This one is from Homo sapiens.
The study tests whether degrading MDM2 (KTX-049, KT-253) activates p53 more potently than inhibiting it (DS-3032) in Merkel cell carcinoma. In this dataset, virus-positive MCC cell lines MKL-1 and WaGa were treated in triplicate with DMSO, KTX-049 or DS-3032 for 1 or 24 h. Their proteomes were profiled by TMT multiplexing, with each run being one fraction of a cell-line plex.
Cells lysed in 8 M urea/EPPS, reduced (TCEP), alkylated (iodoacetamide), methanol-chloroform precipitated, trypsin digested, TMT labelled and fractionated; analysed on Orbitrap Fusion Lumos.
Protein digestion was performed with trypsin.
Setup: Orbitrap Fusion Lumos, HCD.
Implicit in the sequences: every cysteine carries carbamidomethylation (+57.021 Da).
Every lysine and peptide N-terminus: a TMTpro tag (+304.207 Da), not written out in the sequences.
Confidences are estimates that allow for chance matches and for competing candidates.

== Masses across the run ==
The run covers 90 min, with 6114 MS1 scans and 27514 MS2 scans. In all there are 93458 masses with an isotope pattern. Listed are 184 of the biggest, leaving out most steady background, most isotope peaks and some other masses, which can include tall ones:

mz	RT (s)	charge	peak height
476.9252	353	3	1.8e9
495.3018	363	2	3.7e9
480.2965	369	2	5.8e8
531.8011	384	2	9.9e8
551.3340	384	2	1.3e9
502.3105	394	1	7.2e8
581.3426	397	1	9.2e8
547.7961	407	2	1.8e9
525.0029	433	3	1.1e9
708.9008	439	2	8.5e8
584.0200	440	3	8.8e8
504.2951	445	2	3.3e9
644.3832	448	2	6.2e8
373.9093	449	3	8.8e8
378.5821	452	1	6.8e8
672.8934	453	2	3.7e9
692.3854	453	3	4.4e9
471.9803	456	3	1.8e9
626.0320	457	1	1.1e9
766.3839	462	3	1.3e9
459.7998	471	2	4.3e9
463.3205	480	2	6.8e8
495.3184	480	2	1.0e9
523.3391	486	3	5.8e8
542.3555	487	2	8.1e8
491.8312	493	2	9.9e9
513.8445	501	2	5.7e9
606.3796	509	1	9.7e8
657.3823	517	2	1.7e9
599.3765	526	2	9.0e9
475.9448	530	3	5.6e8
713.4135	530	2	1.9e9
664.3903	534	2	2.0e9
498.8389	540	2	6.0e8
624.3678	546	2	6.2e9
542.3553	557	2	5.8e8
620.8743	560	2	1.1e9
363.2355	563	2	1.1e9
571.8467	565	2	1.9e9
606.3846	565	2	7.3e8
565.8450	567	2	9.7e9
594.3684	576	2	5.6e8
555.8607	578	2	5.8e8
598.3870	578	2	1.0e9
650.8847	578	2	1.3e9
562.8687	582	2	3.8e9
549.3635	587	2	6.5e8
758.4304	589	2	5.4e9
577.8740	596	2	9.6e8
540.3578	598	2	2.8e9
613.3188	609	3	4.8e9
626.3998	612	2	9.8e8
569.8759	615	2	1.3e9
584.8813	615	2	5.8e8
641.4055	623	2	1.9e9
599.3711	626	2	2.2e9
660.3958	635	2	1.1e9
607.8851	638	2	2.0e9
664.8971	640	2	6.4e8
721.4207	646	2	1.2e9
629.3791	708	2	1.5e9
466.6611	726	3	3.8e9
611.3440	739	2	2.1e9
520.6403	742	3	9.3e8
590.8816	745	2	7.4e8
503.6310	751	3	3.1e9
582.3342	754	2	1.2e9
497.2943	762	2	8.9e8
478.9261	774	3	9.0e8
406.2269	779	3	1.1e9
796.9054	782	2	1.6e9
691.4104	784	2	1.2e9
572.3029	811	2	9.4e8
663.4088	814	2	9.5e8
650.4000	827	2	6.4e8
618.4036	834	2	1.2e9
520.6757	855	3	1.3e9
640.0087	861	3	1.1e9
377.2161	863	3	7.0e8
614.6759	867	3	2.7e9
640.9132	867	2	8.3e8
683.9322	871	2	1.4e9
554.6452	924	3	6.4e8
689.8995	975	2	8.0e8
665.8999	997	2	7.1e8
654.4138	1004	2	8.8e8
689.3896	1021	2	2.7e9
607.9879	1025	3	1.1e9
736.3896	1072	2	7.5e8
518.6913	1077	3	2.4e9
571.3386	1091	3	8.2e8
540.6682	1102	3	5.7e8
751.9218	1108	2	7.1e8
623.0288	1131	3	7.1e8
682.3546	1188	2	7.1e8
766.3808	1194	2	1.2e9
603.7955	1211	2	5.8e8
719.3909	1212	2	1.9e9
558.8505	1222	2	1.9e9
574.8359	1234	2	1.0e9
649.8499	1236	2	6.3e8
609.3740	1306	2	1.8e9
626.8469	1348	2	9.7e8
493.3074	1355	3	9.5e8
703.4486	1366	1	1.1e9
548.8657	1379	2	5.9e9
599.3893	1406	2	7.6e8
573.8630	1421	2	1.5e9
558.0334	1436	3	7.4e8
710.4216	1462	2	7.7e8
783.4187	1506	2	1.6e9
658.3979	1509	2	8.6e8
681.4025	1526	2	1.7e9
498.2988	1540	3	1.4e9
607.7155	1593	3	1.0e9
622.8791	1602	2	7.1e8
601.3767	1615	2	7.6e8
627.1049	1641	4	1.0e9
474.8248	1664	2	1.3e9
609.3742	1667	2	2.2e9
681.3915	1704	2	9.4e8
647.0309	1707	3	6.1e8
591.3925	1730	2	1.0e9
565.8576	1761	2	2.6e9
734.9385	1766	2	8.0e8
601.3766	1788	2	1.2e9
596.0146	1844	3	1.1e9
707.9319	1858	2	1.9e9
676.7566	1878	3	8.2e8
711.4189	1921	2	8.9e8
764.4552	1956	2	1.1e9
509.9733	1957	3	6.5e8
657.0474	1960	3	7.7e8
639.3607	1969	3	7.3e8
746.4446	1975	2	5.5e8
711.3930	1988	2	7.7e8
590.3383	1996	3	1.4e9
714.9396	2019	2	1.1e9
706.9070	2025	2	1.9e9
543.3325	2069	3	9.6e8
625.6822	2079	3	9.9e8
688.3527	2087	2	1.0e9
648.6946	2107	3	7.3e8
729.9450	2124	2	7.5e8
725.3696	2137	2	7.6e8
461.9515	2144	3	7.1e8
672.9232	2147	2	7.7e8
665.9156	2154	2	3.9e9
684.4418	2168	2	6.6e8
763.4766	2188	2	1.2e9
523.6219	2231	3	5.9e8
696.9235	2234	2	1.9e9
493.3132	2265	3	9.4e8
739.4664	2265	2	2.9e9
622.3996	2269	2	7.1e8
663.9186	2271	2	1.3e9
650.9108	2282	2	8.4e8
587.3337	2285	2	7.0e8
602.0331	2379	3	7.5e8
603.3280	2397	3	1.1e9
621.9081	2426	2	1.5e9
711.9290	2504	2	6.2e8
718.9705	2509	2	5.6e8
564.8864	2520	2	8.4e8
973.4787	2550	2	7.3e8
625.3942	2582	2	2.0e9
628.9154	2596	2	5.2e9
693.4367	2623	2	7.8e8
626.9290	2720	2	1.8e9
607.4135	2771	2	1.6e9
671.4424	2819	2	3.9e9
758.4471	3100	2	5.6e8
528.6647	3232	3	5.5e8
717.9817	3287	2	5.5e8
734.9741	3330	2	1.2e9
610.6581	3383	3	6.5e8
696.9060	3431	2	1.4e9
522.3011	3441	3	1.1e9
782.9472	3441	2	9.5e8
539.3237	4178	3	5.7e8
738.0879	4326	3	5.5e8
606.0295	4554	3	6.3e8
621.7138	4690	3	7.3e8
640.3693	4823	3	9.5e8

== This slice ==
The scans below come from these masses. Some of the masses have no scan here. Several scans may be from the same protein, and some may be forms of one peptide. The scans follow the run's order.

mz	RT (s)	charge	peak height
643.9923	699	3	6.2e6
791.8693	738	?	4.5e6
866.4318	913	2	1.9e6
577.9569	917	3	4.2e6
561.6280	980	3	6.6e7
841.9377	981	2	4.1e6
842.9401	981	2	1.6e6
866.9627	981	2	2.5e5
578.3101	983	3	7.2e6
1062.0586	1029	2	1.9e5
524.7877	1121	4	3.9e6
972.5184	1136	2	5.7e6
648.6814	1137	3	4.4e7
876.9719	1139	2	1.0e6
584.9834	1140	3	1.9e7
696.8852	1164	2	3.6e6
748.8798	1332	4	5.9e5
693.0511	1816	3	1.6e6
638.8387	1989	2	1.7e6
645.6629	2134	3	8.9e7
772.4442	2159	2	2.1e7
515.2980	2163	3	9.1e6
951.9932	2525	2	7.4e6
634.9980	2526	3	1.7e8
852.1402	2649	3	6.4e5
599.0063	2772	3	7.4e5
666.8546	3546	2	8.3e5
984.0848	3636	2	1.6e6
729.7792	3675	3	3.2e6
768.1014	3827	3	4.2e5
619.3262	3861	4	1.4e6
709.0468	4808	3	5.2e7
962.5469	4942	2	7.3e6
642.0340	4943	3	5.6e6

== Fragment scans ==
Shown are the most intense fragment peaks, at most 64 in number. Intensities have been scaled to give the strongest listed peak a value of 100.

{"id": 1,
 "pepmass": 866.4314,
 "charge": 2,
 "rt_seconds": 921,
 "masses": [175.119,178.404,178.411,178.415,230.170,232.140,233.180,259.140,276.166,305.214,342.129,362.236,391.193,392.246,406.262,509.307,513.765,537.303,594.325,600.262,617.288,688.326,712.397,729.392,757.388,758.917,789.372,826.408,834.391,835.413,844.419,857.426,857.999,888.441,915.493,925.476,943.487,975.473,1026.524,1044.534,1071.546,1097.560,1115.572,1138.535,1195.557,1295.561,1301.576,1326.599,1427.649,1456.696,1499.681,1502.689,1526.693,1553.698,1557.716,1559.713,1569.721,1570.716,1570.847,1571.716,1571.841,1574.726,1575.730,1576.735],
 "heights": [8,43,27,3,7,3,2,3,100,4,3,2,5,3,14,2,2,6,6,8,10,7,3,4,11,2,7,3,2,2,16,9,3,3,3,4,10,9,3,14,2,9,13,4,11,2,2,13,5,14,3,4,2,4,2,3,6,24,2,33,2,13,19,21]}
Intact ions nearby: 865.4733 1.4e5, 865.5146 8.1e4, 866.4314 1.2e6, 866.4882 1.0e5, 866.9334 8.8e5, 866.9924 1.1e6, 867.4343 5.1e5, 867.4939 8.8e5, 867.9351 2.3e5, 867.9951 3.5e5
Interpreted peaks: 175.119 = y1; 259.140 = y2-NH3; 276.166 = y2; 305.214 = cleaved tag; 342.129 = int. PED; 391.193 = y3; 406.262 = b1; 509.307 = a2; 537.303 = b2; 594.325 = b3; 600.262 = y5-NH3; 617.288 = y5; 688.326 = y6; 729.392 = a4; 757.388 = b4; 789.372 = y7; 826.408 = b5-H2O; 844.419 = b5; 857.426 = precursor-H2O++; 888.441 = y8; 915.493 = a6; 925.476 = b6-H2O; 943.487 = b6; 975.473 = y9; 1026.524 = b7-H2O; 1044.534 = b7; 1097.560 = b8-H2O; 1115.572 = b8; 1138.535 = y10; 1195.557 = y11; 1326.599 = y12; 1456.696 = b11
Suggested sequence: TMGYSVTAPEDTR (near certain, 99%)
Source protein: Phosphomannomutase 2 (PMM2, O15305)

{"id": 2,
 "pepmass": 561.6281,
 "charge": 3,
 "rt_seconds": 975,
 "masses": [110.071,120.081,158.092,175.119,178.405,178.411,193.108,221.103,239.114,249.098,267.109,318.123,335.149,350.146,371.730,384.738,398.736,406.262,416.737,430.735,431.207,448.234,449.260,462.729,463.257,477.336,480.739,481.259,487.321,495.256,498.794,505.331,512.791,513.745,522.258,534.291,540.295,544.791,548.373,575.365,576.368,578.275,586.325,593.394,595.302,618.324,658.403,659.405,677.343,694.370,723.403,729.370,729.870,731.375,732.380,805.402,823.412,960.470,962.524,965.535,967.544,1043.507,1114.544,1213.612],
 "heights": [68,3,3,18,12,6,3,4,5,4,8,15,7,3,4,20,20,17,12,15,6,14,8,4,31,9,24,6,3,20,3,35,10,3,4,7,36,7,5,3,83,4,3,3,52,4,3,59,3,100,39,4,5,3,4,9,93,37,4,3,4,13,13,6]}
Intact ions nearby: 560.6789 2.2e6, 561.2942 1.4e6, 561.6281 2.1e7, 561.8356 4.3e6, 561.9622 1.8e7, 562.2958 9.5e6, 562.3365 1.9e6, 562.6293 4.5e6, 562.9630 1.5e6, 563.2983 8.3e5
Interpreted peaks: 110.071 = imm H; 120.081 = imm F; 158.092 = y1-NH3; 175.119 = y1; 239.114 = int. HE-CO; 249.098 = int. HE-H2O; 267.109 = int. HE; 318.123 = y2-NH3; 335.149 = y2; 406.262 = b1; 430.735 = b5++; 431.207 = y3-NH3; 448.234 = y3; 477.336 = a2; 480.739 = y7++; 487.321 = b2-H2O; 495.256 = b6++; 505.331 = b2; 540.295 = precursor-CH4SO+++; 544.791 = b7++; 548.373 = a3; 576.368 = b3; 578.275 = y4-NH3; 595.302 = y4; 618.324 = b8++; 659.405 = b4-CH4SO; 677.343 = y5-NH3; 694.370 = y5; 723.403 = b4; 805.402 = y6-H2O; 823.412 = y6; 960.470 = y7; 1043.507 = y8-CH4SO; 1114.544 = y9-CH4SO; 1213.612 = y10-CH4SO
Suggested sequence: TVAM[Oxidation]HEVFLCR (near certain, 99%)
Source protein: Sorting nexin-6 (SNX6, Q9UNH7)

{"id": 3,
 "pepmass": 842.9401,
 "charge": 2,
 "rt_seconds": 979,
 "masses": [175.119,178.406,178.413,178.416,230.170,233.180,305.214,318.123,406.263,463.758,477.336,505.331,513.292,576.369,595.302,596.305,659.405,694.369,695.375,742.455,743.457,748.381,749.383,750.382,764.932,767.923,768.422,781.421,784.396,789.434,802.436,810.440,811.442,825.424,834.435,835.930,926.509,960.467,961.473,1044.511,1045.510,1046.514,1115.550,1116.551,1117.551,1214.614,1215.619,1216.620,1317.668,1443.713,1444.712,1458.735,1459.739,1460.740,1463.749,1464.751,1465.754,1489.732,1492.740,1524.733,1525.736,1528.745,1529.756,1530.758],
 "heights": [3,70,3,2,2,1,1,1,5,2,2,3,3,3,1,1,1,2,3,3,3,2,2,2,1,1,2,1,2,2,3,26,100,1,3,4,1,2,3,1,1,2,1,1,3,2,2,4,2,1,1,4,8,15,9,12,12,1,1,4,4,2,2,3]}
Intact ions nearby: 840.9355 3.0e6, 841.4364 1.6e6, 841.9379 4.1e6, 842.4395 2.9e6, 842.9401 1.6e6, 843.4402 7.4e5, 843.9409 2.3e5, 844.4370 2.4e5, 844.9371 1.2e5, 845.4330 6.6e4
Interpreted peaks: 175.119 = y1; 305.214 = cleaved tag; 318.123 = y2-NH3; 406.263 = b1; 477.336 = a2; 505.331 = b2; 576.369 = b3; 595.302 = y4; 596.305 = y4 13C; 659.405 = b4-CH4SO; 694.369 = y5; 695.375 = y5 13C; 960.467 = y7; 961.473 = y7 13C
Suggested sequence: TVAM[Oxidation]HEVFLCR selected as M+2 (very likely, 85%) / something else (long shot, 15%)
Source protein: Sorting nexin-6 (SNX6, Q9UNH7)

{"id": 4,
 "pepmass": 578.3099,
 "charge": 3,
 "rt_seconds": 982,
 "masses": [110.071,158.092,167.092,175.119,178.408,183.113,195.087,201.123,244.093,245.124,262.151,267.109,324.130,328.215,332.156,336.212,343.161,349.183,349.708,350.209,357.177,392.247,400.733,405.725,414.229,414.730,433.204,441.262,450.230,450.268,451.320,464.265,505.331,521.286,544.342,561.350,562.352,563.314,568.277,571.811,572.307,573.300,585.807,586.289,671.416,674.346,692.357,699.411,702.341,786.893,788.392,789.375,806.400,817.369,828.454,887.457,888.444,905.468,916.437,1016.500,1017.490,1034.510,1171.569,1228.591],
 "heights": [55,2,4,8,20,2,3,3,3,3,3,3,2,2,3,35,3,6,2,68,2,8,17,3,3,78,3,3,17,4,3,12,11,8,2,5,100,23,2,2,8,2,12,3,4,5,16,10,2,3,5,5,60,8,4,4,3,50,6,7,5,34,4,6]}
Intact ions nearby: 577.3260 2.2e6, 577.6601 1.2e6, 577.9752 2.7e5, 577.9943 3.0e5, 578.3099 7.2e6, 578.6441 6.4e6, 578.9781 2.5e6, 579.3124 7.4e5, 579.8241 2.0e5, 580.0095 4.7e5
Interpreted peaks: 110.071 = imm H; 158.092 = y1-NH3; 167.092 = int. GH-CO; 175.119 = y1; 195.087 = int. GH; 244.093 = int. NE; 245.124 = y2-NH3; 262.151 = y2; 267.109 = int. HE; 324.130 = int. GHE; 332.156 = y3-NH3; 343.161 = int. EVN; 349.183 = y3; 350.209 = b4++; 357.177 = int. NEL; 392.247 = b1; 405.725 = b5-H2O++; 414.730 = b5++; 433.204 = y4-NH3; 450.230 = y4; 464.265 = b6++; 505.331 = b2; 521.286 = b7++; 544.342 = b3-H2O; 562.352 = b3; 563.314 = y5; 572.307 = precursor-H2O+++; 585.807 = b8++; 586.289 = y10++; 671.416 = a4; 674.346 = y6-H2O; 692.357 = y6; 699.411 = b4; 788.392 = y7-H2O; 789.375 = y7-NH3; 806.400 = y7; 828.454 = b5; 887.457 = y8-H2O; 888.444 = y8-NH3; 905.468 = y8; 1016.500 = y9-H2O; 1017.490 = y9-NH3; 1034.510 = y9; 1171.569 = y10; 1228.591 = y11
Suggested sequence: SLGHEVNELTSSR (near certain, 99%)
Source protein: Girdin (CCDC88A, Q3V6T2)

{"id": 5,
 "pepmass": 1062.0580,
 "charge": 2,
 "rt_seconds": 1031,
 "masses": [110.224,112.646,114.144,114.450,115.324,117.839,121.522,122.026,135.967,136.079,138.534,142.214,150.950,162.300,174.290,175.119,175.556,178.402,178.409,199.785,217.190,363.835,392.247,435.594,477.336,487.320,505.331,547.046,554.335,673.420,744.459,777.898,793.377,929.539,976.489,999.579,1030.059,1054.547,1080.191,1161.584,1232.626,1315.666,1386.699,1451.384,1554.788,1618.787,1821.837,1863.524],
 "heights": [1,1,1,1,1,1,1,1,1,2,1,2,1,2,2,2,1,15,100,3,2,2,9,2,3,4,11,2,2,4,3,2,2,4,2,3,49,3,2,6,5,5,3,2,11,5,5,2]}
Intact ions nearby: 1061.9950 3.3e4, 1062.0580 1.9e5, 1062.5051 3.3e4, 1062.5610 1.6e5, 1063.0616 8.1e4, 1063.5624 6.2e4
Interpreted peaks: 175.119 = y1; 392.247 = b1; 477.336 = a2; 487.320 = b2-H2O; 505.331 = b2; 673.420 = b4; 744.459 = b5; 793.377 = y8; 999.579 = b8-CH4SO; 1030.059 = precursor-CH4SO++; 1161.584 = y12; 1232.626 = y13; 1315.666 = y14-CH4SO; 1386.699 = y15-CH4SO; 1554.788 = y17-CH4SO; 1618.787 = y17
Suggested sequence: SLPAAM[Oxidation]ATPAVSGSNSVSR (very likely, 90%)
Source protein: Protein Bop (RTL10, Q7L3V2)

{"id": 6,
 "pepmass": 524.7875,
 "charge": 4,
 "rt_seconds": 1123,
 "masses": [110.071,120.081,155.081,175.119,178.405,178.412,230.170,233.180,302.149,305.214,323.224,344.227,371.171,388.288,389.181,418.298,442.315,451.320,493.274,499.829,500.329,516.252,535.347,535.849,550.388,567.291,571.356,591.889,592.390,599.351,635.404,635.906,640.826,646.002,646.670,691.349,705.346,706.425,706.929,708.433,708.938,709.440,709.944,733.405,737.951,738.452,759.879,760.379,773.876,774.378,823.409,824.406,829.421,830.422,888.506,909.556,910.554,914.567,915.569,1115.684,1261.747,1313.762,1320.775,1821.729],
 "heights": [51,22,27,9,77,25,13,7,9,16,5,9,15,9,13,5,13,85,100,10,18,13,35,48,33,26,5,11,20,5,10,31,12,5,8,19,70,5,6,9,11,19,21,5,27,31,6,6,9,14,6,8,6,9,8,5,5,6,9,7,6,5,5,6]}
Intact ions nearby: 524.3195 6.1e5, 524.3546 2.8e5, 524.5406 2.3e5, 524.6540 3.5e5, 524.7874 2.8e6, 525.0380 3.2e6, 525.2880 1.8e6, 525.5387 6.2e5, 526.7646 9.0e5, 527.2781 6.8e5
Interpreted peaks: 110.071 = imm H; 120.081 = imm F; 305.214 = cleaved tag; 344.227 = y3++; 451.320 = y1; 516.252 = b10+++; 550.388 = y2; 567.291 = b7++; 640.826 = b8++; 705.346 = b9++; 733.405 = b4; 773.876 = b10++; 774.378 = b10++ 13C; 823.409 = b11++
Suggested sequence: AELDREDFEHVK (near certain, 99%)
Source protein: Cadherin-1 (CDH1, P12830)

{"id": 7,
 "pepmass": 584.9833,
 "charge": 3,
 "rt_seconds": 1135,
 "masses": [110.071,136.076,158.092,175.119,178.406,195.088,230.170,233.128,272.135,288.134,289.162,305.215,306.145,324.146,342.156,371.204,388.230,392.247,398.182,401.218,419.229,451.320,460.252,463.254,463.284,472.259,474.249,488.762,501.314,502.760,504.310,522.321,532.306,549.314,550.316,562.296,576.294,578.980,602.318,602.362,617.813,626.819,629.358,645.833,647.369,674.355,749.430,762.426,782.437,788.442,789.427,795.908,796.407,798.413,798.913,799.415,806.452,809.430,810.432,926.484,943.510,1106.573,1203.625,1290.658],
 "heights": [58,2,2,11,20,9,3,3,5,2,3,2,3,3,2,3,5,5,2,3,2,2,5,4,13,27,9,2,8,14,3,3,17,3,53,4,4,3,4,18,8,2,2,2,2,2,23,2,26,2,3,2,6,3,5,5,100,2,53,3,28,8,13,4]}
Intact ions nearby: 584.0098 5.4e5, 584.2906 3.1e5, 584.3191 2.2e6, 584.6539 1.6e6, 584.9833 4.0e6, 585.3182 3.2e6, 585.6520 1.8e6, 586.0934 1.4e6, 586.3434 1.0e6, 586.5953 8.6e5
Interpreted peaks: 110.071 = imm H; 136.076 = imm Y; 158.092 = y1-NH3; 175.119 = y1; 195.088 = int. HG; 272.135 = y2-NH3; 288.134 = int. GFT-H2O; 289.162 = y2; 305.215 = cleaved tag; 306.145 = int. GFT; 342.156 = int. HGF; 371.204 = y3-NH3; 388.230 = y3; 392.247 = b1; 398.182 = int. PYH; 419.229 = int. GFTI; 463.254 = y8-H2O++; 463.284 = b2; 472.259 = y8++; 474.249 = b6++; 501.314 = y4; 502.760 = b7++; 522.321 = a3; 532.306 = b3-H2O; 550.316 = b3; 576.294 = b8++; 578.980 = precursor-H2O+++; 602.318 = y10++; 602.362 = y5; 617.813 = b9-H2O++; 626.819 = b9++; 629.358 = b4-H2O; 645.833 = y11++; 647.369 = b4; 674.355 = b10-H2O++; 749.430 = y6; 782.437 = a5; 788.442 = y7-H2O; 789.427 = y7-NH3; 806.452 = y7; 810.432 = b5; 926.484 = y8-NH3; 943.510 = y8; 1106.573 = y9; 1203.625 = y10; 1290.658 = y11
Suggested sequence: SASPYHGFTIVNR (near certain, 99%)
Source protein: mRNA-decapping enzyme 1A (DCP1A, Q9NPI6)

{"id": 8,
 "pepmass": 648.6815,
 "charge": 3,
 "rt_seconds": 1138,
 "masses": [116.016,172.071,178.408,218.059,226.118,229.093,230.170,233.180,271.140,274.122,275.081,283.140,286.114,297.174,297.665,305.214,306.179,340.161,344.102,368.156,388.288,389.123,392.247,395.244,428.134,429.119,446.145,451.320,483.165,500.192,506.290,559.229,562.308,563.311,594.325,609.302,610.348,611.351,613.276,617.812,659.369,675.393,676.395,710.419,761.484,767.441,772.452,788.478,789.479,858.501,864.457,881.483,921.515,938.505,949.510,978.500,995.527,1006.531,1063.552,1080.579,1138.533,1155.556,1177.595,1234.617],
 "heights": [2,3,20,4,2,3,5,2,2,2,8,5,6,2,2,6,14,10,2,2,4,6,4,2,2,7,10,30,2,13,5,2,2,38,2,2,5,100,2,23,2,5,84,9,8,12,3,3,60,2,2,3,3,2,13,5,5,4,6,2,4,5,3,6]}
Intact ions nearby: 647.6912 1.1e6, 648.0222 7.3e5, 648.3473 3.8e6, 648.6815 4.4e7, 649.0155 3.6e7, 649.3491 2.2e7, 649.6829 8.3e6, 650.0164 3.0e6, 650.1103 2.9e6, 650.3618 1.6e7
Interpreted peaks: 172.071 = int. NG; 218.059 = int. CG; 229.093 = int. GGN; 271.140 = int. NGV; 274.122 = int. IC; 275.081 = int. CGG; 286.114 = int. GGNG; 297.665 = y2-NH3++; 305.214 = cleaved tag; 306.179 = y2++; 389.123 = int. CGGN; 392.247 = b1; 451.320 = y1; 506.290 = b2; 563.311 = b3; 594.325 = y2-NH3; 611.351 = y2; 659.369 = b4-NH3; 676.395 = b4; 710.419 = y3; 761.484 = a5; 767.441 = y4; 772.452 = b5-NH3; 789.479 = b5; 864.457 = y5-NH3; 881.483 = y5; 921.515 = a6; 938.505 = y6; 949.510 = b6; 978.500 = y7-NH3; 995.527 = y7; 1006.531 = b7; 1063.552 = b8; 1138.533 = y8-NH3; 1155.556 = y8; 1177.595 = b9; 1234.617 = b10
Suggested sequence: SNGLICGGNGVCK (near certain, 99%)
Source protein: Integrin beta-1 (ITGB1, P05556)

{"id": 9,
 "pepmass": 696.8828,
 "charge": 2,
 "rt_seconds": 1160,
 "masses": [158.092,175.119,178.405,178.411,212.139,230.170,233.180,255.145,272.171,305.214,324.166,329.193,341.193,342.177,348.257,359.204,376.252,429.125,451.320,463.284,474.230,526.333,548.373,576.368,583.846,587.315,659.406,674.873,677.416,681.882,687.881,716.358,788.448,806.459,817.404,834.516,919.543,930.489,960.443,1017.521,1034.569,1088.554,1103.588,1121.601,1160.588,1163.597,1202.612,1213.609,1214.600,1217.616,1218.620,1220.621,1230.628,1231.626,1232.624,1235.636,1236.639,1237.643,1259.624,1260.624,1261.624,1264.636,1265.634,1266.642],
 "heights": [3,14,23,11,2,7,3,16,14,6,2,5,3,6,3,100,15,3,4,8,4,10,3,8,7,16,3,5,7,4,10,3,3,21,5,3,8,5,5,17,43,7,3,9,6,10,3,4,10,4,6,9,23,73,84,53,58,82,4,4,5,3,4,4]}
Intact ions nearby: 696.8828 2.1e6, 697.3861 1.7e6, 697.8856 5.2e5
Interpreted peaks: 158.092 = y1-NH3; 175.119 = y1; 255.145 = y2-NH3; 272.171 = y2; 305.214 = cleaved tag; 341.193 = y3-H2O; 342.177 = y3-NH3; 348.257 = a1; 359.204 = y3; 376.252 = b1; 463.284 = b2; 474.230 = y4; 548.373 = a3; 576.368 = b3; 587.315 = y5; 659.406 = b4-H2O; 677.416 = b4; 687.881 = precursor-H2O++; 716.358 = y6; 788.448 = b5-H2O; 806.459 = b5; 817.404 = y7; 919.543 = b6; 930.489 = y8; 1017.521 = y9; 1034.569 = b7; 1103.588 = b8-H2O; 1121.601 = b8
Suggested sequence: ASLTELDSPR (very likely, 90%)
Source protein: Cell cycle checkpoint protein RAD17 (RAD17, O75943)

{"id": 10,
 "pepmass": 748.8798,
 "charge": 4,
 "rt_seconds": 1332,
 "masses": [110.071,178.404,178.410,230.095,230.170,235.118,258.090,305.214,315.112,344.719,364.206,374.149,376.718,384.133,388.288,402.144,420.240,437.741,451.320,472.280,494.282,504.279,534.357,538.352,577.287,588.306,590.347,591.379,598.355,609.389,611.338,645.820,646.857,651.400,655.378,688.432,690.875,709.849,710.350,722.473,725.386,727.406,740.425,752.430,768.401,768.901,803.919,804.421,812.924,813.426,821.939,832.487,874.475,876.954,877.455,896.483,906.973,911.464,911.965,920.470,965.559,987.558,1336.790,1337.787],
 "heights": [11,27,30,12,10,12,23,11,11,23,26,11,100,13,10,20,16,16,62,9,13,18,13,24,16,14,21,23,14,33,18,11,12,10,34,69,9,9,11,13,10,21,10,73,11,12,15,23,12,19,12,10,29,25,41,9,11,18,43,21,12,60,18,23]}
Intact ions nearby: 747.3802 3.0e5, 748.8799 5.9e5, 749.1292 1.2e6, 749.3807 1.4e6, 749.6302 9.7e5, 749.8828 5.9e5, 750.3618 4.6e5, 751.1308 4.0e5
Interpreted peaks: 110.071 = imm H; 230.095 = int. PC-CO; 235.118 = int. PH; 258.090 = int. PC; 305.214 = cleaved tag; 315.112 = int. PCG; 344.719 = y4-CH4SO++; 364.206 = b4++; 376.718 = y4++; 402.144 = int. SPCG; 420.240 = b1; 437.741 = b5++; 451.320 = y1; 494.282 = b6++; 534.357 = y2-CH4SO; 577.287 = y8++; 590.347 = b3; 591.379 = y3-CH4SO; 598.355 = y2; 611.338 = b8++; 646.857 = b9++; 655.378 = y3; 688.432 = y4-CH4SO; 727.406 = b4; 752.430 = y4; 768.401 = b12-H2O++; 768.901 = b12-H2O++ 13C; 803.919 = b13-H2O++; 804.421 = b13-H2O++ 13C; 812.924 = b13++; 813.426 = b13++ 13C; 832.487 = y6-CH4SO; 874.475 = b5; 876.954 = b14++; 877.455 = b14++ 13C; 896.483 = y6; 911.464 = b15-H2O++; 920.470 = b15++; 987.558 = b6
Suggested sequence: DGLHFLPHASSSAQSPCGSPGM[Oxidation]K (near certain, 99%)
Source protein: Girdin (CCDC88A, Q3V6T2)

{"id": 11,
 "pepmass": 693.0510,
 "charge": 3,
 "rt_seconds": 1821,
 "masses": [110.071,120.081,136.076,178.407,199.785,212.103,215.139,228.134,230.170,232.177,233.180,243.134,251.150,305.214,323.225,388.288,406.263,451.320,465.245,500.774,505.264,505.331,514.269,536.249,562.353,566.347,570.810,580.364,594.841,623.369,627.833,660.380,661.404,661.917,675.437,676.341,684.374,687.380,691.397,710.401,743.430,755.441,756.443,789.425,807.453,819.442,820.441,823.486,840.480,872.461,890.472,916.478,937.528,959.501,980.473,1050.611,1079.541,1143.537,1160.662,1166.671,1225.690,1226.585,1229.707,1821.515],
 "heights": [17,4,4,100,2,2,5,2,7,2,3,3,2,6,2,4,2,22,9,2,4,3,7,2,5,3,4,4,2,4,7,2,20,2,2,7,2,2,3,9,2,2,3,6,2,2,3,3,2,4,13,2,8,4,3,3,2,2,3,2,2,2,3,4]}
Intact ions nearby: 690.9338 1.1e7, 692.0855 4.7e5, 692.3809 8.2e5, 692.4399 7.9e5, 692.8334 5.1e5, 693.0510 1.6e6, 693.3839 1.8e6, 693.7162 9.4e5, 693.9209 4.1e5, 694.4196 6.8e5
Interpreted peaks: 110.071 = imm H; 305.214 = cleaved tag; 451.320 = y1; 465.245 = b1; 505.264 = b6-H2O++; 514.269 = b6++; 566.347 = y2; 570.810 = b7++; 623.369 = y3; 627.833 = b8++; 676.341 = b3; 684.374 = b9++; 687.380 = precursor-NH3+++; 710.401 = y4; 789.425 = b4; 823.486 = y5; 872.461 = b5-H2O; 890.472 = b5; 937.528 = y6; 1050.611 = y7
Suggested sequence: CPNLTHLNLSGN[Deamidated]K (near certain, 99%)
Source protein: Acidic leucine-rich nuclear phosphoprotein 32 family member A (ANP32A, P39687)

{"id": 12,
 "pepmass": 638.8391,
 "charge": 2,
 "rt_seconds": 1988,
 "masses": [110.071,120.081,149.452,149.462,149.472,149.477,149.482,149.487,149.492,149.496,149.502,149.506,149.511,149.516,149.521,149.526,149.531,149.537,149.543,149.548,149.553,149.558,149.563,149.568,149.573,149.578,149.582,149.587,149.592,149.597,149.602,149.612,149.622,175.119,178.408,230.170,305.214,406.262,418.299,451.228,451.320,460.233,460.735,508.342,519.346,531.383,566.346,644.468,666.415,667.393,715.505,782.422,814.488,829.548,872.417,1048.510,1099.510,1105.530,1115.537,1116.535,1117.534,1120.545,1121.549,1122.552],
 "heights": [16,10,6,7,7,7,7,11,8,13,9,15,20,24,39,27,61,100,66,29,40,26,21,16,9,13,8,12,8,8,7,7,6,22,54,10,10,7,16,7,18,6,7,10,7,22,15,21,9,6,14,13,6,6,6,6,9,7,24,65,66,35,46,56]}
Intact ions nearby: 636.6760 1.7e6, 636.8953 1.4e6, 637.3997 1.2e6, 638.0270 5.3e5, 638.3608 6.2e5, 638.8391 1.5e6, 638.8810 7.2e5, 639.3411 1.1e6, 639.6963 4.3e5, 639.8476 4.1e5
Interpreted peaks: 120.081 = imm F; 175.119 = y1; 305.214 = cleaved tag; 406.262 = b1; 519.346 = b2; 666.415 = b3
Suggested sequence: TIFFCER (very likely, 90%)
Source protein: Cadherin-1 (CDH1, P12830)

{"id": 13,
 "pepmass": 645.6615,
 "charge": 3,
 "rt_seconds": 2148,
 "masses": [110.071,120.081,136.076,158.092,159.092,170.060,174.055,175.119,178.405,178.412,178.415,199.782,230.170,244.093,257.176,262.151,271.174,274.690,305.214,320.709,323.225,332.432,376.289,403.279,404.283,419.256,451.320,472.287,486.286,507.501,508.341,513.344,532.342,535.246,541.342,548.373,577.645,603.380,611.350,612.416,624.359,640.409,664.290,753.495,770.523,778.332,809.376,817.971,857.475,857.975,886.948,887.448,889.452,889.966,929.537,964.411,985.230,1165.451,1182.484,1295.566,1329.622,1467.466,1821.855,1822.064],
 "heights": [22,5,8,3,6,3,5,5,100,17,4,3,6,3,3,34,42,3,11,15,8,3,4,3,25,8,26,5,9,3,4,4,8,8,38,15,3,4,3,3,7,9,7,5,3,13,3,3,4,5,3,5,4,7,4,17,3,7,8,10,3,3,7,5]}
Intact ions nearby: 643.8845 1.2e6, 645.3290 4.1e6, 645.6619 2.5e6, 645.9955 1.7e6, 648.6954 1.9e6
Interpreted peaks: 110.071 = imm H; 158.092 = y1-NH3; 159.092 = imm W; 175.119 = y1; 244.093 = int. NE; 262.151 = y2; 271.174 = b2++; 305.214 = cleaved tag; 320.709 = b3++; 376.289 = a1; 404.283 = b1; 486.286 = b5++; 513.344 = a2; 535.246 = y5; 541.342 = b2; 612.416 = a3; 640.409 = b3; 664.290 = y6; 753.495 = b4; 778.332 = y7; 964.411 = y8; 1165.451 = y9-NH3; 1182.484 = y9; 1295.566 = y10
Suggested sequence: VHVLW[Dioxidation]WNESADSR (very likely, 90%)
Source protein: Protein NipSnap homolog 3A (NIPSNAP3A, Q9UFN0) (or a close relative)

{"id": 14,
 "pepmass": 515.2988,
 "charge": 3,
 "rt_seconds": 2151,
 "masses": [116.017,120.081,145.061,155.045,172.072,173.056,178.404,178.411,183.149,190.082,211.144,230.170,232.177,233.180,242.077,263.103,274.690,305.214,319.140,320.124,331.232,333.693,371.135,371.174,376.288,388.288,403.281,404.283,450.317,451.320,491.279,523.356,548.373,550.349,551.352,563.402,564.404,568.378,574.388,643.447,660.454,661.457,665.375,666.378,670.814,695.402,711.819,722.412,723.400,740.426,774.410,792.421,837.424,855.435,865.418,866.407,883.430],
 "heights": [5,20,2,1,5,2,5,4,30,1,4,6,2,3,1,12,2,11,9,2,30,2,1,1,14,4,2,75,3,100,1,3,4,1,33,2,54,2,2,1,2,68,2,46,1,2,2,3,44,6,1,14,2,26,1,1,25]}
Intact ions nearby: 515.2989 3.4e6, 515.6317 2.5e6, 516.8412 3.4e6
Interpreted peaks: 120.081 = imm F; 145.061 = int. DG-CO; 173.056 = int. DG; 183.149 = int. PL-CO; 211.144 = int. PL; 263.103 = int. FD; 305.214 = cleaved tag; 320.124 = int. FDG; 331.232 = y3++; 371.174 = int. CPL; 376.288 = a1; 404.283 = b1; 451.320 = y1; 523.356 = a2; 551.352 = b2; 564.404 = y2; 643.447 = y3-H2O; 661.457 = y3; 666.378 = b3; 695.402 = a4; 723.400 = b4; 855.435 = a5; 865.418 = b5-H2O; 883.430 = b5
Suggested sequence: VFDGCPLK (near certain, 99%)
Source protein: Mitogen-activated protein kinase kinase kinase kinase 5 (MAP4K5, Q9Y4K4)

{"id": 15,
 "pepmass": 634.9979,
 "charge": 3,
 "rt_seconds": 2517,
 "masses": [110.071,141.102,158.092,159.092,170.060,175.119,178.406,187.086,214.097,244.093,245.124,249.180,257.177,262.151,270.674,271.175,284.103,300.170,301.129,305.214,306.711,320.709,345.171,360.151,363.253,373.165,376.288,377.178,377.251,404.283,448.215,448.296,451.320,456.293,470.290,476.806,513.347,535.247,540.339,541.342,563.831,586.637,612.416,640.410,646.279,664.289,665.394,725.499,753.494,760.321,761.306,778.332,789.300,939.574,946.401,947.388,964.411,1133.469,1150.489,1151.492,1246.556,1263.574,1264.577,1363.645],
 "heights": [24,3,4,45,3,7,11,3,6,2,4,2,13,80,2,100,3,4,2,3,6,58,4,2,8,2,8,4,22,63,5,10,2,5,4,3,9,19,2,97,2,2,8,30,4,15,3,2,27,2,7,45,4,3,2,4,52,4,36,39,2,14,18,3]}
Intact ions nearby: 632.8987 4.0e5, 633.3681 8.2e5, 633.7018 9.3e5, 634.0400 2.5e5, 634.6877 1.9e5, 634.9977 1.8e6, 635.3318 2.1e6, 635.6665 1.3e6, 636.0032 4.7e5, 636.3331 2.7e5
Against scan 13, the neutral mass is about 31.99 Da lighter. The peaks in common include that scan's b3++, b4, y1, y2, y5, y6, y7 and y8. Moved by the same mass, divided by the ion's charge: scan 13's b5++ to 470.290, y9 to 1150.489, y10 to 1263.574.
Interpreted peaks: 110.071 = imm H; 158.092 = y1-NH3; 159.092 = imm W; 175.119 = y1; 244.093 = int. NE; 245.124 = y2-NH3; 262.151 = y2; 271.175 = b2++; 300.170 = int. LW; 301.129 = int. WN; 305.214 = cleaved tag; 320.709 = b3++; 345.171 = int. WW-CO; 360.151 = y3-NH3; 373.165 = int. WW; 376.288 = a1; 377.178 = y3; 377.251 = b4++; 404.283 = b1; 448.215 = y4; 470.290 = b5++; 513.347 = a2; 535.247 = y5; 541.342 = b2; 612.416 = a3; 640.410 = b3; 646.279 = y6-H2O; 664.289 = y6; 725.499 = a4; 753.494 = b4; 760.321 = y7-H2O; 761.306 = y7-NH3; 778.332 = y7; 939.574 = b5; 946.401 = y8-H2O; 947.388 = y8-NH3; 964.411 = y8; 1133.469 = y9-NH3; 1150.489 = y9; 1151.492 = y9 13C; 1246.556 = y10-NH3; 1263.574 = y10; 1264.577 = y10 13C
Suggested sequence: VHVLWWNESADSR (near certain, 99%)
Source protein: Protein NipSnap homolog 3A (NIPSNAP3A, Q9UFN0) (or a close relative)

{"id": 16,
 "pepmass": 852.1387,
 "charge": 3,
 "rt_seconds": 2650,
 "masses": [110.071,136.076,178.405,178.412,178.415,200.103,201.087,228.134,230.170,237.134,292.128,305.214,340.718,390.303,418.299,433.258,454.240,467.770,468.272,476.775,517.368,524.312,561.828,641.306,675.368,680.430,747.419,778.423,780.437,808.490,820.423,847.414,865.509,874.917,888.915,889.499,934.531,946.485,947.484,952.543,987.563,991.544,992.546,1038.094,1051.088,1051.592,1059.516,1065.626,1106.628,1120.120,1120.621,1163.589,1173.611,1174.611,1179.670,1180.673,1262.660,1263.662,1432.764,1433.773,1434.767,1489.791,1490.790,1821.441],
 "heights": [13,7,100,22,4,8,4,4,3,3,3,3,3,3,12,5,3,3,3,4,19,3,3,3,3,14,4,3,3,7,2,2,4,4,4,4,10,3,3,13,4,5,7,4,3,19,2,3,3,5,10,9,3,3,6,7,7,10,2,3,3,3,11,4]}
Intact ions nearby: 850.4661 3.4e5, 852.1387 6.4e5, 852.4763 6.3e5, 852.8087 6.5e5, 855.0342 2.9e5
Interpreted peaks: 110.071 = imm H; 136.076 = imm Y; 200.103 = y2-H2O; 201.087 = y2-NH3; 228.134 = int. IGG; 305.214 = cleaved tag; 390.303 = a1; 418.299 = b1; 454.240 = y4; 467.770 = y8++; 468.272 = y8++ 13C; 517.368 = b2; 680.430 = b3; 778.423 = y7; 808.490 = b4; 865.509 = b5; 934.531 = y8; 952.543 = b6; 991.544 = y9; 1051.088 = b18++; 1065.626 = b7; 1163.589 = y11; 1179.670 = b9; 1180.673 = b9 13C; 1262.660 = y12; 1263.662 = y12 13C; 1432.764 = y14; 1433.773 = y14 13C; 1434.767 = y14 13C2; 1489.791 = y15
Suggested sequence: LVYQGSIGGIVGDGRPVQHVQA (near certain, 99%)
Source protein: Protein TANC2 (TANC2, Q9HCD6)

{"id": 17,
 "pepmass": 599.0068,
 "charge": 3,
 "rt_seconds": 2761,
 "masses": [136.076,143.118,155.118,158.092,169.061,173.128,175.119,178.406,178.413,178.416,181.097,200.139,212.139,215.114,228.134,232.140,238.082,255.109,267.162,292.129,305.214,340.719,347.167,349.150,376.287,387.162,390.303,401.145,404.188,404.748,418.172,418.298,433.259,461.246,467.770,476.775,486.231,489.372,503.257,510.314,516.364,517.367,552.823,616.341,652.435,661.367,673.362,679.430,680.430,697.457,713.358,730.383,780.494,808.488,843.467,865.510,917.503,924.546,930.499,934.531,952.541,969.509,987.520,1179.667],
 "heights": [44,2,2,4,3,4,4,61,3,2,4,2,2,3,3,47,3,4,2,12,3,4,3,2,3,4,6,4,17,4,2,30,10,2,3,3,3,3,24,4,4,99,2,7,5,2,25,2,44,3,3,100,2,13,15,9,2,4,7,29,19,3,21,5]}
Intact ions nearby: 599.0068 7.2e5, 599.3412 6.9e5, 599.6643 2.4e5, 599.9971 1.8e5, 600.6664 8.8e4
Against scan 16, the neutral mass is about 759.40 Da lighter. The peaks in common include scan 16's b1, b2, b3, b4, b5, b6 and b9. Moved by the same mass: that scan's y11 to 404.188 (y4 here), y12 to 503.257 (y5 here), y14 to 673.362 (y7 here), y15 to 730.383 (y8 here).
Interpreted peaks: 136.076 = imm Y; 158.092 = y1-NH3; 175.119 = y1; 215.114 = y2-NH3; 228.134 = int. IGG; 232.140 = y2; 292.129 = int. YQ; 305.214 = cleaved tag; 347.167 = y3; 349.150 = int. YQG; 387.162 = y4-NH3; 390.303 = a1; 404.188 = y4; 418.298 = b1; 486.231 = y5-NH3; 489.372 = a2; 503.257 = y5; 517.367 = b2; 616.341 = y6; 652.435 = a3; 673.362 = y7; 680.430 = b3; 713.358 = y8-NH3; 730.383 = y8; 780.494 = a4; 808.488 = b4; 843.467 = y9; 865.510 = b5; 924.546 = a6; 930.499 = y10; 934.531 = b6-H2O; 952.541 = b6; 969.509 = y11-H2O; 987.520 = y11; 1179.667 = b9
Suggested sequence: LVYQGSIGGIVGDGR (near certain, 99%)
Source protein: Protein TANC2 (TANC2, Q9HCD6)

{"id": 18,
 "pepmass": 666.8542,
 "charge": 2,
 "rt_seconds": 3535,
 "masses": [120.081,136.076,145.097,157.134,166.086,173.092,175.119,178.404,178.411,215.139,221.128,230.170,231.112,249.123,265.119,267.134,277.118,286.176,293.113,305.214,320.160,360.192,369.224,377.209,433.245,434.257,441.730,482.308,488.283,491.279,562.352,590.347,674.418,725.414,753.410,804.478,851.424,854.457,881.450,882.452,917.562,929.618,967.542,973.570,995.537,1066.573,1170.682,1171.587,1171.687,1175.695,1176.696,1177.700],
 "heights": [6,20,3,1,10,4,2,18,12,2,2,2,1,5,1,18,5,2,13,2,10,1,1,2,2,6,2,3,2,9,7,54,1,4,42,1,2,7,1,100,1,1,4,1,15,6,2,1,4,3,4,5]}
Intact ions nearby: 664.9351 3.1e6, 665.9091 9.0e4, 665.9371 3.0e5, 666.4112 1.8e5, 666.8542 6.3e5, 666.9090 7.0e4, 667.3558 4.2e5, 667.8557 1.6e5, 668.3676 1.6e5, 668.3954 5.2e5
Interpreted peaks: 120.081 = imm F; 136.076 = imm Y; 145.097 = int. AT-CO; 166.086 = y1; 173.092 = int. AT; 249.123 = y2-H2O; 265.119 = int. YE-CO; 267.134 = y2; 286.176 = int. LAT; 293.113 = int. YE; 305.214 = cleaved tag; 320.160 = y3-H2O; 433.245 = y4-H2O; 434.257 = b1; 491.279 = b2; 562.352 = a3; 590.347 = b3; 725.414 = a4; 753.410 = b4; 854.457 = a5; 882.452 = b5; 967.542 = a6; 995.537 = b6; 1066.573 = b7
Suggested sequence: EGVYELATF (near certain, 99%)
Source protein: Protein NipSnap homolog 3A (NIPSNAP3A, Q9UFN0)

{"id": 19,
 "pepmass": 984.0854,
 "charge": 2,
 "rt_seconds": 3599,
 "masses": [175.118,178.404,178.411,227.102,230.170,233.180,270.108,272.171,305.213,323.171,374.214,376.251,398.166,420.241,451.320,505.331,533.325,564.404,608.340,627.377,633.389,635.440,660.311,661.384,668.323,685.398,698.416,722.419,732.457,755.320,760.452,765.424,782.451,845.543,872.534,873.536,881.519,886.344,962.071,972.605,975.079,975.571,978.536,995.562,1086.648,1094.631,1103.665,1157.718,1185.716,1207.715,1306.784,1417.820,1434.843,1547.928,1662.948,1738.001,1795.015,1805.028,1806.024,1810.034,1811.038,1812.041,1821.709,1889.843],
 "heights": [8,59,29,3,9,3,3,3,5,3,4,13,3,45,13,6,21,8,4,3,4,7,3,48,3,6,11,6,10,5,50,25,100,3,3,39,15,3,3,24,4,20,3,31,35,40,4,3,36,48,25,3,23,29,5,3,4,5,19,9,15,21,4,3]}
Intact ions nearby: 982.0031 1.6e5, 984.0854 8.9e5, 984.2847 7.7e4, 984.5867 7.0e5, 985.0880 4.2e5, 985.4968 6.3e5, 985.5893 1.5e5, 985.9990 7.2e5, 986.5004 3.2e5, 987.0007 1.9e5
Interpreted peaks: 175.118 = y1; 305.213 = cleaved tag; 374.214 = y3; 420.241 = b1; 505.331 = a2; 533.325 = b2; 608.340 = int. PPTIQA; 633.389 = a3; 661.384 = b3; 685.398 = y6; 732.457 = a4; 760.452 = b4; 765.424 = y7-NH3; 782.451 = y7; 845.543 = a5; 873.536 = b5; 881.519 = y8; 972.605 = b6; 975.079 = precursor-H2O++; 975.571 = precursor-NH3++; 978.536 = y9-NH3; 995.562 = y9; 1086.648 = b7; 1094.631 = y10; 1157.718 = a8; 1185.716 = b8; 1207.715 = y11; 1306.784 = y12; 1417.820 = y13-NH3; 1434.843 = y13; 1547.928 = y14
Suggested sequence: DIQVIVNVPPTIQAR (near certain, 99%)
Source protein: Neural cell adhesion molecule 1 (NCAM1, P13591)

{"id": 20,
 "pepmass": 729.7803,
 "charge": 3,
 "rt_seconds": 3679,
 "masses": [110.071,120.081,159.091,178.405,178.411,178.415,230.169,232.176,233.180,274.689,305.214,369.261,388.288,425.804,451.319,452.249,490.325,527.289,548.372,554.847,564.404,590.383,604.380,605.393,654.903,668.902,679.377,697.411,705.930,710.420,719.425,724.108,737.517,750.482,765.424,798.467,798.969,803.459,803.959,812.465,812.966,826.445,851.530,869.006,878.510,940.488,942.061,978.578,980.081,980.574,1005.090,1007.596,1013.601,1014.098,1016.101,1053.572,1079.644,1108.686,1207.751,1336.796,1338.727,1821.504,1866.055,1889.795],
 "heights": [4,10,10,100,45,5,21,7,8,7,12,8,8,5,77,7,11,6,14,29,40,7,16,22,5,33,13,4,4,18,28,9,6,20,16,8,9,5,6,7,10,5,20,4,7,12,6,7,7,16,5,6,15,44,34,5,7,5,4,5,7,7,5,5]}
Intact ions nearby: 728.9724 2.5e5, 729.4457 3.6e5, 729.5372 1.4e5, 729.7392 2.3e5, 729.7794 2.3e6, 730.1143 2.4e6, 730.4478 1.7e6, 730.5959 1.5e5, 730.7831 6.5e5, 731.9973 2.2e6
Interpreted peaks: 159.091 = imm W; 305.214 = cleaved tag; 369.261 = b1++; 425.804 = b2++; 451.319 = y1; 490.325 = b3++; 554.847 = b4++; 564.404 = y2; 604.380 = b5++; 668.902 = b6++; 710.420 = b7-H2O++; 719.425 = b7++; 724.108 = precursor-NH3+++; 737.517 = b1; 750.482 = y3; 803.459 = b8-H2O++; 803.959 = b8-NH3++; 812.465 = b8++; 812.966 = b8++ 13C; 851.530 = y4; 869.006 = b9++; 980.574 = y5; 1079.644 = y6; 1108.686 = b4; 1207.751 = b5; 1336.796 = b6
Suggested sequence: KIEEVETWLK (near certain, 99%)
Source protein: Cell cycle checkpoint protein RAD17 (RAD17, O75943)

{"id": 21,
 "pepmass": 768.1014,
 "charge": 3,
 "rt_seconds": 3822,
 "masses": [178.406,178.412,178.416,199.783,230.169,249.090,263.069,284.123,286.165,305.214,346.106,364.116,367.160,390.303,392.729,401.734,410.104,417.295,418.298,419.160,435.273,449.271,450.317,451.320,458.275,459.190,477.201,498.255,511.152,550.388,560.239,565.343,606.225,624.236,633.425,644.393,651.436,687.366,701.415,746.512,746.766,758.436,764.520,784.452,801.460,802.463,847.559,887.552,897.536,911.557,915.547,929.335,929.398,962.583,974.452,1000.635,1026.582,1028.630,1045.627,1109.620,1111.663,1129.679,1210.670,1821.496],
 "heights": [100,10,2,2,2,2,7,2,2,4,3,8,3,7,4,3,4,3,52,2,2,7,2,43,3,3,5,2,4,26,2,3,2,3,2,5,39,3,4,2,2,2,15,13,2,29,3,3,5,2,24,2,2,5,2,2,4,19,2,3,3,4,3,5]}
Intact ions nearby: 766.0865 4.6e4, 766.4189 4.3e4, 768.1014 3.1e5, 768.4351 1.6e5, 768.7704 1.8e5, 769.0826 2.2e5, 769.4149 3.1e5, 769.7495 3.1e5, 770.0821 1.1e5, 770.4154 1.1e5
Interpreted peaks: 249.090 = int. TM[Oxidation]; 263.069 = int. M[Oxidation]D; 284.123 = int. PEG; 305.214 = cleaved tag; 346.106 = int. TM[Oxidation]D-H2O; 364.116 = int. TM[Oxidation]D; 390.303 = a1; 410.104 = int. M[Oxidation]DM[Oxidation]; 418.298 = b1; 451.320 = y1; 477.201 = int. LTM[Oxidation]D; 498.255 = int. PEGTI; 511.152 = int. TM[Oxidation]DM[Oxidation]; 550.388 = y2; 633.425 = y3-H2O; 644.393 = b3; 651.436 = y3; 701.415 = b4; 746.512 = y4-H2O; 746.766 = precursor-CH4SO+++; 764.520 = y4; 784.452 = b5-H2O; 802.463 = b5; 847.559 = y5-CH4SO; 887.552 = a6; 897.536 = b6-H2O; 911.557 = y5; 915.547 = b6; 962.583 = y6-CH4SO; 1000.635 = a7; 1026.582 = y6; 1028.630 = b7; 1109.620 = y7-CH4SO; 1111.663 = b8-H2O; 1129.679 = b8; 1210.670 = y8-CH4SO
Suggested sequence: IPEGTILTM[Oxidation]DM[Oxidation]LTVK (near certain, 99%)
Source protein: N-acetylneuraminate-9-phosphate synthase (NANS, Q9NR45)

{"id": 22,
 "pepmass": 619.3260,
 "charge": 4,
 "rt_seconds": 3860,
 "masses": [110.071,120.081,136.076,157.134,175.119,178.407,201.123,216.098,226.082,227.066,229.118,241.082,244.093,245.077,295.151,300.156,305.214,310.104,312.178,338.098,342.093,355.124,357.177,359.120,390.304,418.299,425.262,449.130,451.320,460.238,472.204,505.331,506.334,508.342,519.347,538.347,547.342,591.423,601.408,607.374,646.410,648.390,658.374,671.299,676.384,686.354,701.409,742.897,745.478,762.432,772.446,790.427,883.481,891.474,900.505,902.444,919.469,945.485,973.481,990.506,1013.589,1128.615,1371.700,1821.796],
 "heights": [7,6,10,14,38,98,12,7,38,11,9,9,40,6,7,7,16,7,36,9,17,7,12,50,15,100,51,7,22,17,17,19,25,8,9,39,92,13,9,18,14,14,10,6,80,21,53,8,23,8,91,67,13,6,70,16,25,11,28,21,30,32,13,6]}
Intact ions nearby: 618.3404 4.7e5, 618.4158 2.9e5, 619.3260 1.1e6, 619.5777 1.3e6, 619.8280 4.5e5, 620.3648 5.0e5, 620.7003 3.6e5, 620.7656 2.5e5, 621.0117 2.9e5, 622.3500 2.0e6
Interpreted peaks: 110.071 = imm H; 136.076 = imm Y; 175.119 = y1; 201.123 = int. ID-CO; 216.098 = int. EN-CO; 226.082 = int. EN-H2O; 229.118 = int. ID; 244.093 = int. EN; 295.151 = y2-NH3; 300.156 = int. AID; 305.214 = cleaved tag; 312.178 = y2; 357.177 = int. IDQ; 359.120 = int. DQD; 390.304 = a1; 418.299 = b1; 425.262 = y3; 472.204 = int. IDQD; 519.347 = a2; 538.347 = y4; 547.342 = b2; 648.390 = a3; 658.374 = b3-H2O; 676.384 = b3; 686.354 = y11++; 701.409 = y5; 742.897 = y12++; 762.432 = a4; 772.446 = y6; 790.427 = b4; 883.481 = y7-NH3; 891.474 = a5; 900.505 = y7; 902.444 = b5-NH3; 919.469 = b5; 973.481 = b6-NH3; 990.506 = b6; 1013.589 = y8; 1128.615 = y9; 1371.700 = y11
Suggested sequence: LEENEAIDQDLQAYILHR (near certain, 99%)
Source protein: Protein TANC2 (TANC2, Q9HCD6)

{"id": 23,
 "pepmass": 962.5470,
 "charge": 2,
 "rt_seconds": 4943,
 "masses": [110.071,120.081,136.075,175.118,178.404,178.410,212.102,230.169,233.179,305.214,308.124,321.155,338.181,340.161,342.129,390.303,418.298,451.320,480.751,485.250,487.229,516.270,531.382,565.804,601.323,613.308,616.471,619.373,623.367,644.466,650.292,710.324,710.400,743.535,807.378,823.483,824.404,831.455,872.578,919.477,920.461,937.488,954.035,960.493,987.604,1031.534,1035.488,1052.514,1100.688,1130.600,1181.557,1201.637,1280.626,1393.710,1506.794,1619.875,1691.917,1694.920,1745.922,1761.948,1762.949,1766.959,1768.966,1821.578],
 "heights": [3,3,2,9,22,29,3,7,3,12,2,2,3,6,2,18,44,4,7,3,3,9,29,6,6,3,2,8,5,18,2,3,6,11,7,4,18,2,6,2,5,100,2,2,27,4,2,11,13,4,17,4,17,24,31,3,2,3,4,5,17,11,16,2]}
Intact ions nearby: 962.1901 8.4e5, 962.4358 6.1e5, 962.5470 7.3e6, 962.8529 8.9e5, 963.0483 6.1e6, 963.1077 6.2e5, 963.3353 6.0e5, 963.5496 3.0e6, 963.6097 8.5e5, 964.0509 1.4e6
Interpreted peaks: 120.081 = imm F; 136.075 = imm Y; 175.118 = y1; 212.102 = int. PN; 305.214 = cleaved tag; 321.155 = y2-NH3; 338.181 = y2; 340.161 = int. PNQ; 390.303 = a1; 418.298 = b1; 485.250 = y3; 487.229 = int. PNQF; 531.382 = b2; 613.308 = y4; 616.471 = a3; 644.466 = b3; 650.292 = int. PNQFY; 710.324 = y5-NH3; 743.535 = b4; 807.378 = y6-NH3; 824.404 = y6; 872.578 = b5; 920.461 = y7-NH3; 937.488 = y7; 954.035 = precursor-NH3++; 987.604 = b6; 1035.488 = y8-NH3; 1052.514 = y8; 1100.688 = b7; 1181.557 = y9; 1280.626 = y10; 1393.710 = y11; 1506.794 = y12
Suggested sequence: IILVEDLPNQFYR (near certain, 99%)
Source protein: Cell cycle checkpoint protein RAD17 (RAD17, O75943)

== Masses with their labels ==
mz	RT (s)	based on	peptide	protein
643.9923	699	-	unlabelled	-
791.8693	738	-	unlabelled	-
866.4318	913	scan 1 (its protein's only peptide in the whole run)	TMGYSVTAPEDTR	PMM2 (rests on one peptide)
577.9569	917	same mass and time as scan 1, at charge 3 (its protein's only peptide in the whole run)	TMGYSVTAPEDTR	PMM2 (rests on one peptide)
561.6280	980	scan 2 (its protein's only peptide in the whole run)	TVAM[Oxidation]HEVFLCR	SNX6 (rests on one peptide)
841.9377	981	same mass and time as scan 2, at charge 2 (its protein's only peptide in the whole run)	TVAM[Oxidation]HEVFLCR	SNX6 (rests on one peptide)
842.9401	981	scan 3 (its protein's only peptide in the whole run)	TVAM[Oxidation]HEVFLCR selected as M+2	SNX6 (rests on one peptide)
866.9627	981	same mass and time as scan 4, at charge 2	SLGHEVNELTSSR	CCDC88A
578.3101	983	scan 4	SLGHEVNELTSSR	CCDC88A
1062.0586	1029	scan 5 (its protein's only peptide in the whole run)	SLPAAM[Oxidation]ATPAVSGSNSVSR	RTL10 (rests on one peptide)
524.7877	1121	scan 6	AELDREDFEHVK	CDH1
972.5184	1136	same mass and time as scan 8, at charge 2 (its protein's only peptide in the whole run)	SNGLICGGNGVCK	ITGB1 (rests on one peptide)
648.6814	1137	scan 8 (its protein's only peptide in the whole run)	SNGLICGGNGVCK	ITGB1 (rests on one peptide)
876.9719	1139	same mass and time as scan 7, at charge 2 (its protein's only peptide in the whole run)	SASPYHGFTIVNR	DCP1A (rests on one peptide)
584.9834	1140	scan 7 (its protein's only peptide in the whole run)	SASPYHGFTIVNR	DCP1A (rests on one peptide)
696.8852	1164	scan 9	ASLTELDSPR	RAD17
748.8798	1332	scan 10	DGLHFLPHASSSAQSPCGSPGM[Oxidation]K	CCDC88A
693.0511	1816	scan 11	CPNLTHLNLSGN[Deamidated]K	ANP32A
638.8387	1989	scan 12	TIFFCER	CDH1
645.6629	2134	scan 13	VHVLW[Dioxidation]WNESADSR	NIPSNAP3A (or a close relative)
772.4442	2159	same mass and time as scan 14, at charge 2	VFDGCPLK	MAP4K5
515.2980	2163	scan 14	VFDGCPLK	MAP4K5
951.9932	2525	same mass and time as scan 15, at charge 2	VHVLWWNESADSR	NIPSNAP3A (or a close relative)
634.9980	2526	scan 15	VHVLWWNESADSR	NIPSNAP3A (or a close relative)
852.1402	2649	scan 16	LVYQGSIGGIVGDGRPVQHVQA	TANC2
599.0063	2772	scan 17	LVYQGSIGGIVGDGR	TANC2
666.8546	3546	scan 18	EGVYELATF	NIPSNAP3A
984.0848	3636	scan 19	DIQVIVNVPPTIQAR	NCAM1
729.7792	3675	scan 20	KIEEVETWLK	RAD17
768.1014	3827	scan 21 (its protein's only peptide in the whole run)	IPEGTILTM[Oxidation]DM[Oxidation]LTVK	NANS (rests on one peptide)
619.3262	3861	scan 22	LEENEAIDQDLQAYILHR	TANC2
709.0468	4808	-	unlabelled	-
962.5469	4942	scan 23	IILVEDLPNQFYR	RAD17
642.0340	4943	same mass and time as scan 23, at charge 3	IILVEDLPNQFYR	RAD17

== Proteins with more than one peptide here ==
- Scans 4 and 10: 2 peptides of Girdin (CCDC88A, Q3V6T2). These scans cover residues 219-241 and 449-461 of its 1871 residues.
- Scans 6 and 12: 2 peptides of Cadherin-1 (CDH1, P12830). These scans cover residues 546-557 and 599-605 of its 882 residues.
- Scans 9, 20 and 23: 3 peptides of Cell cycle checkpoint protein RAD17 (RAD17, O75943). These scans cover residues 109-118, 222-234 and 409-418 of its 681 residues.
- Scans 13, 15 and 18: 2 peptides of Protein NipSnap homolog 3A (NIPSNAP3A, Q9UFN0). These scans cover residues 143-151 and 194-206 of its 247 residues. 1 of the peptides could also come from a close relative.
- Scans 16, 17 and 22: 3 peptides of Protein TANC2 (TANC2, Q9HCD6). These scans cover residues 600-617 and 1658-1679 of its 1990 residues.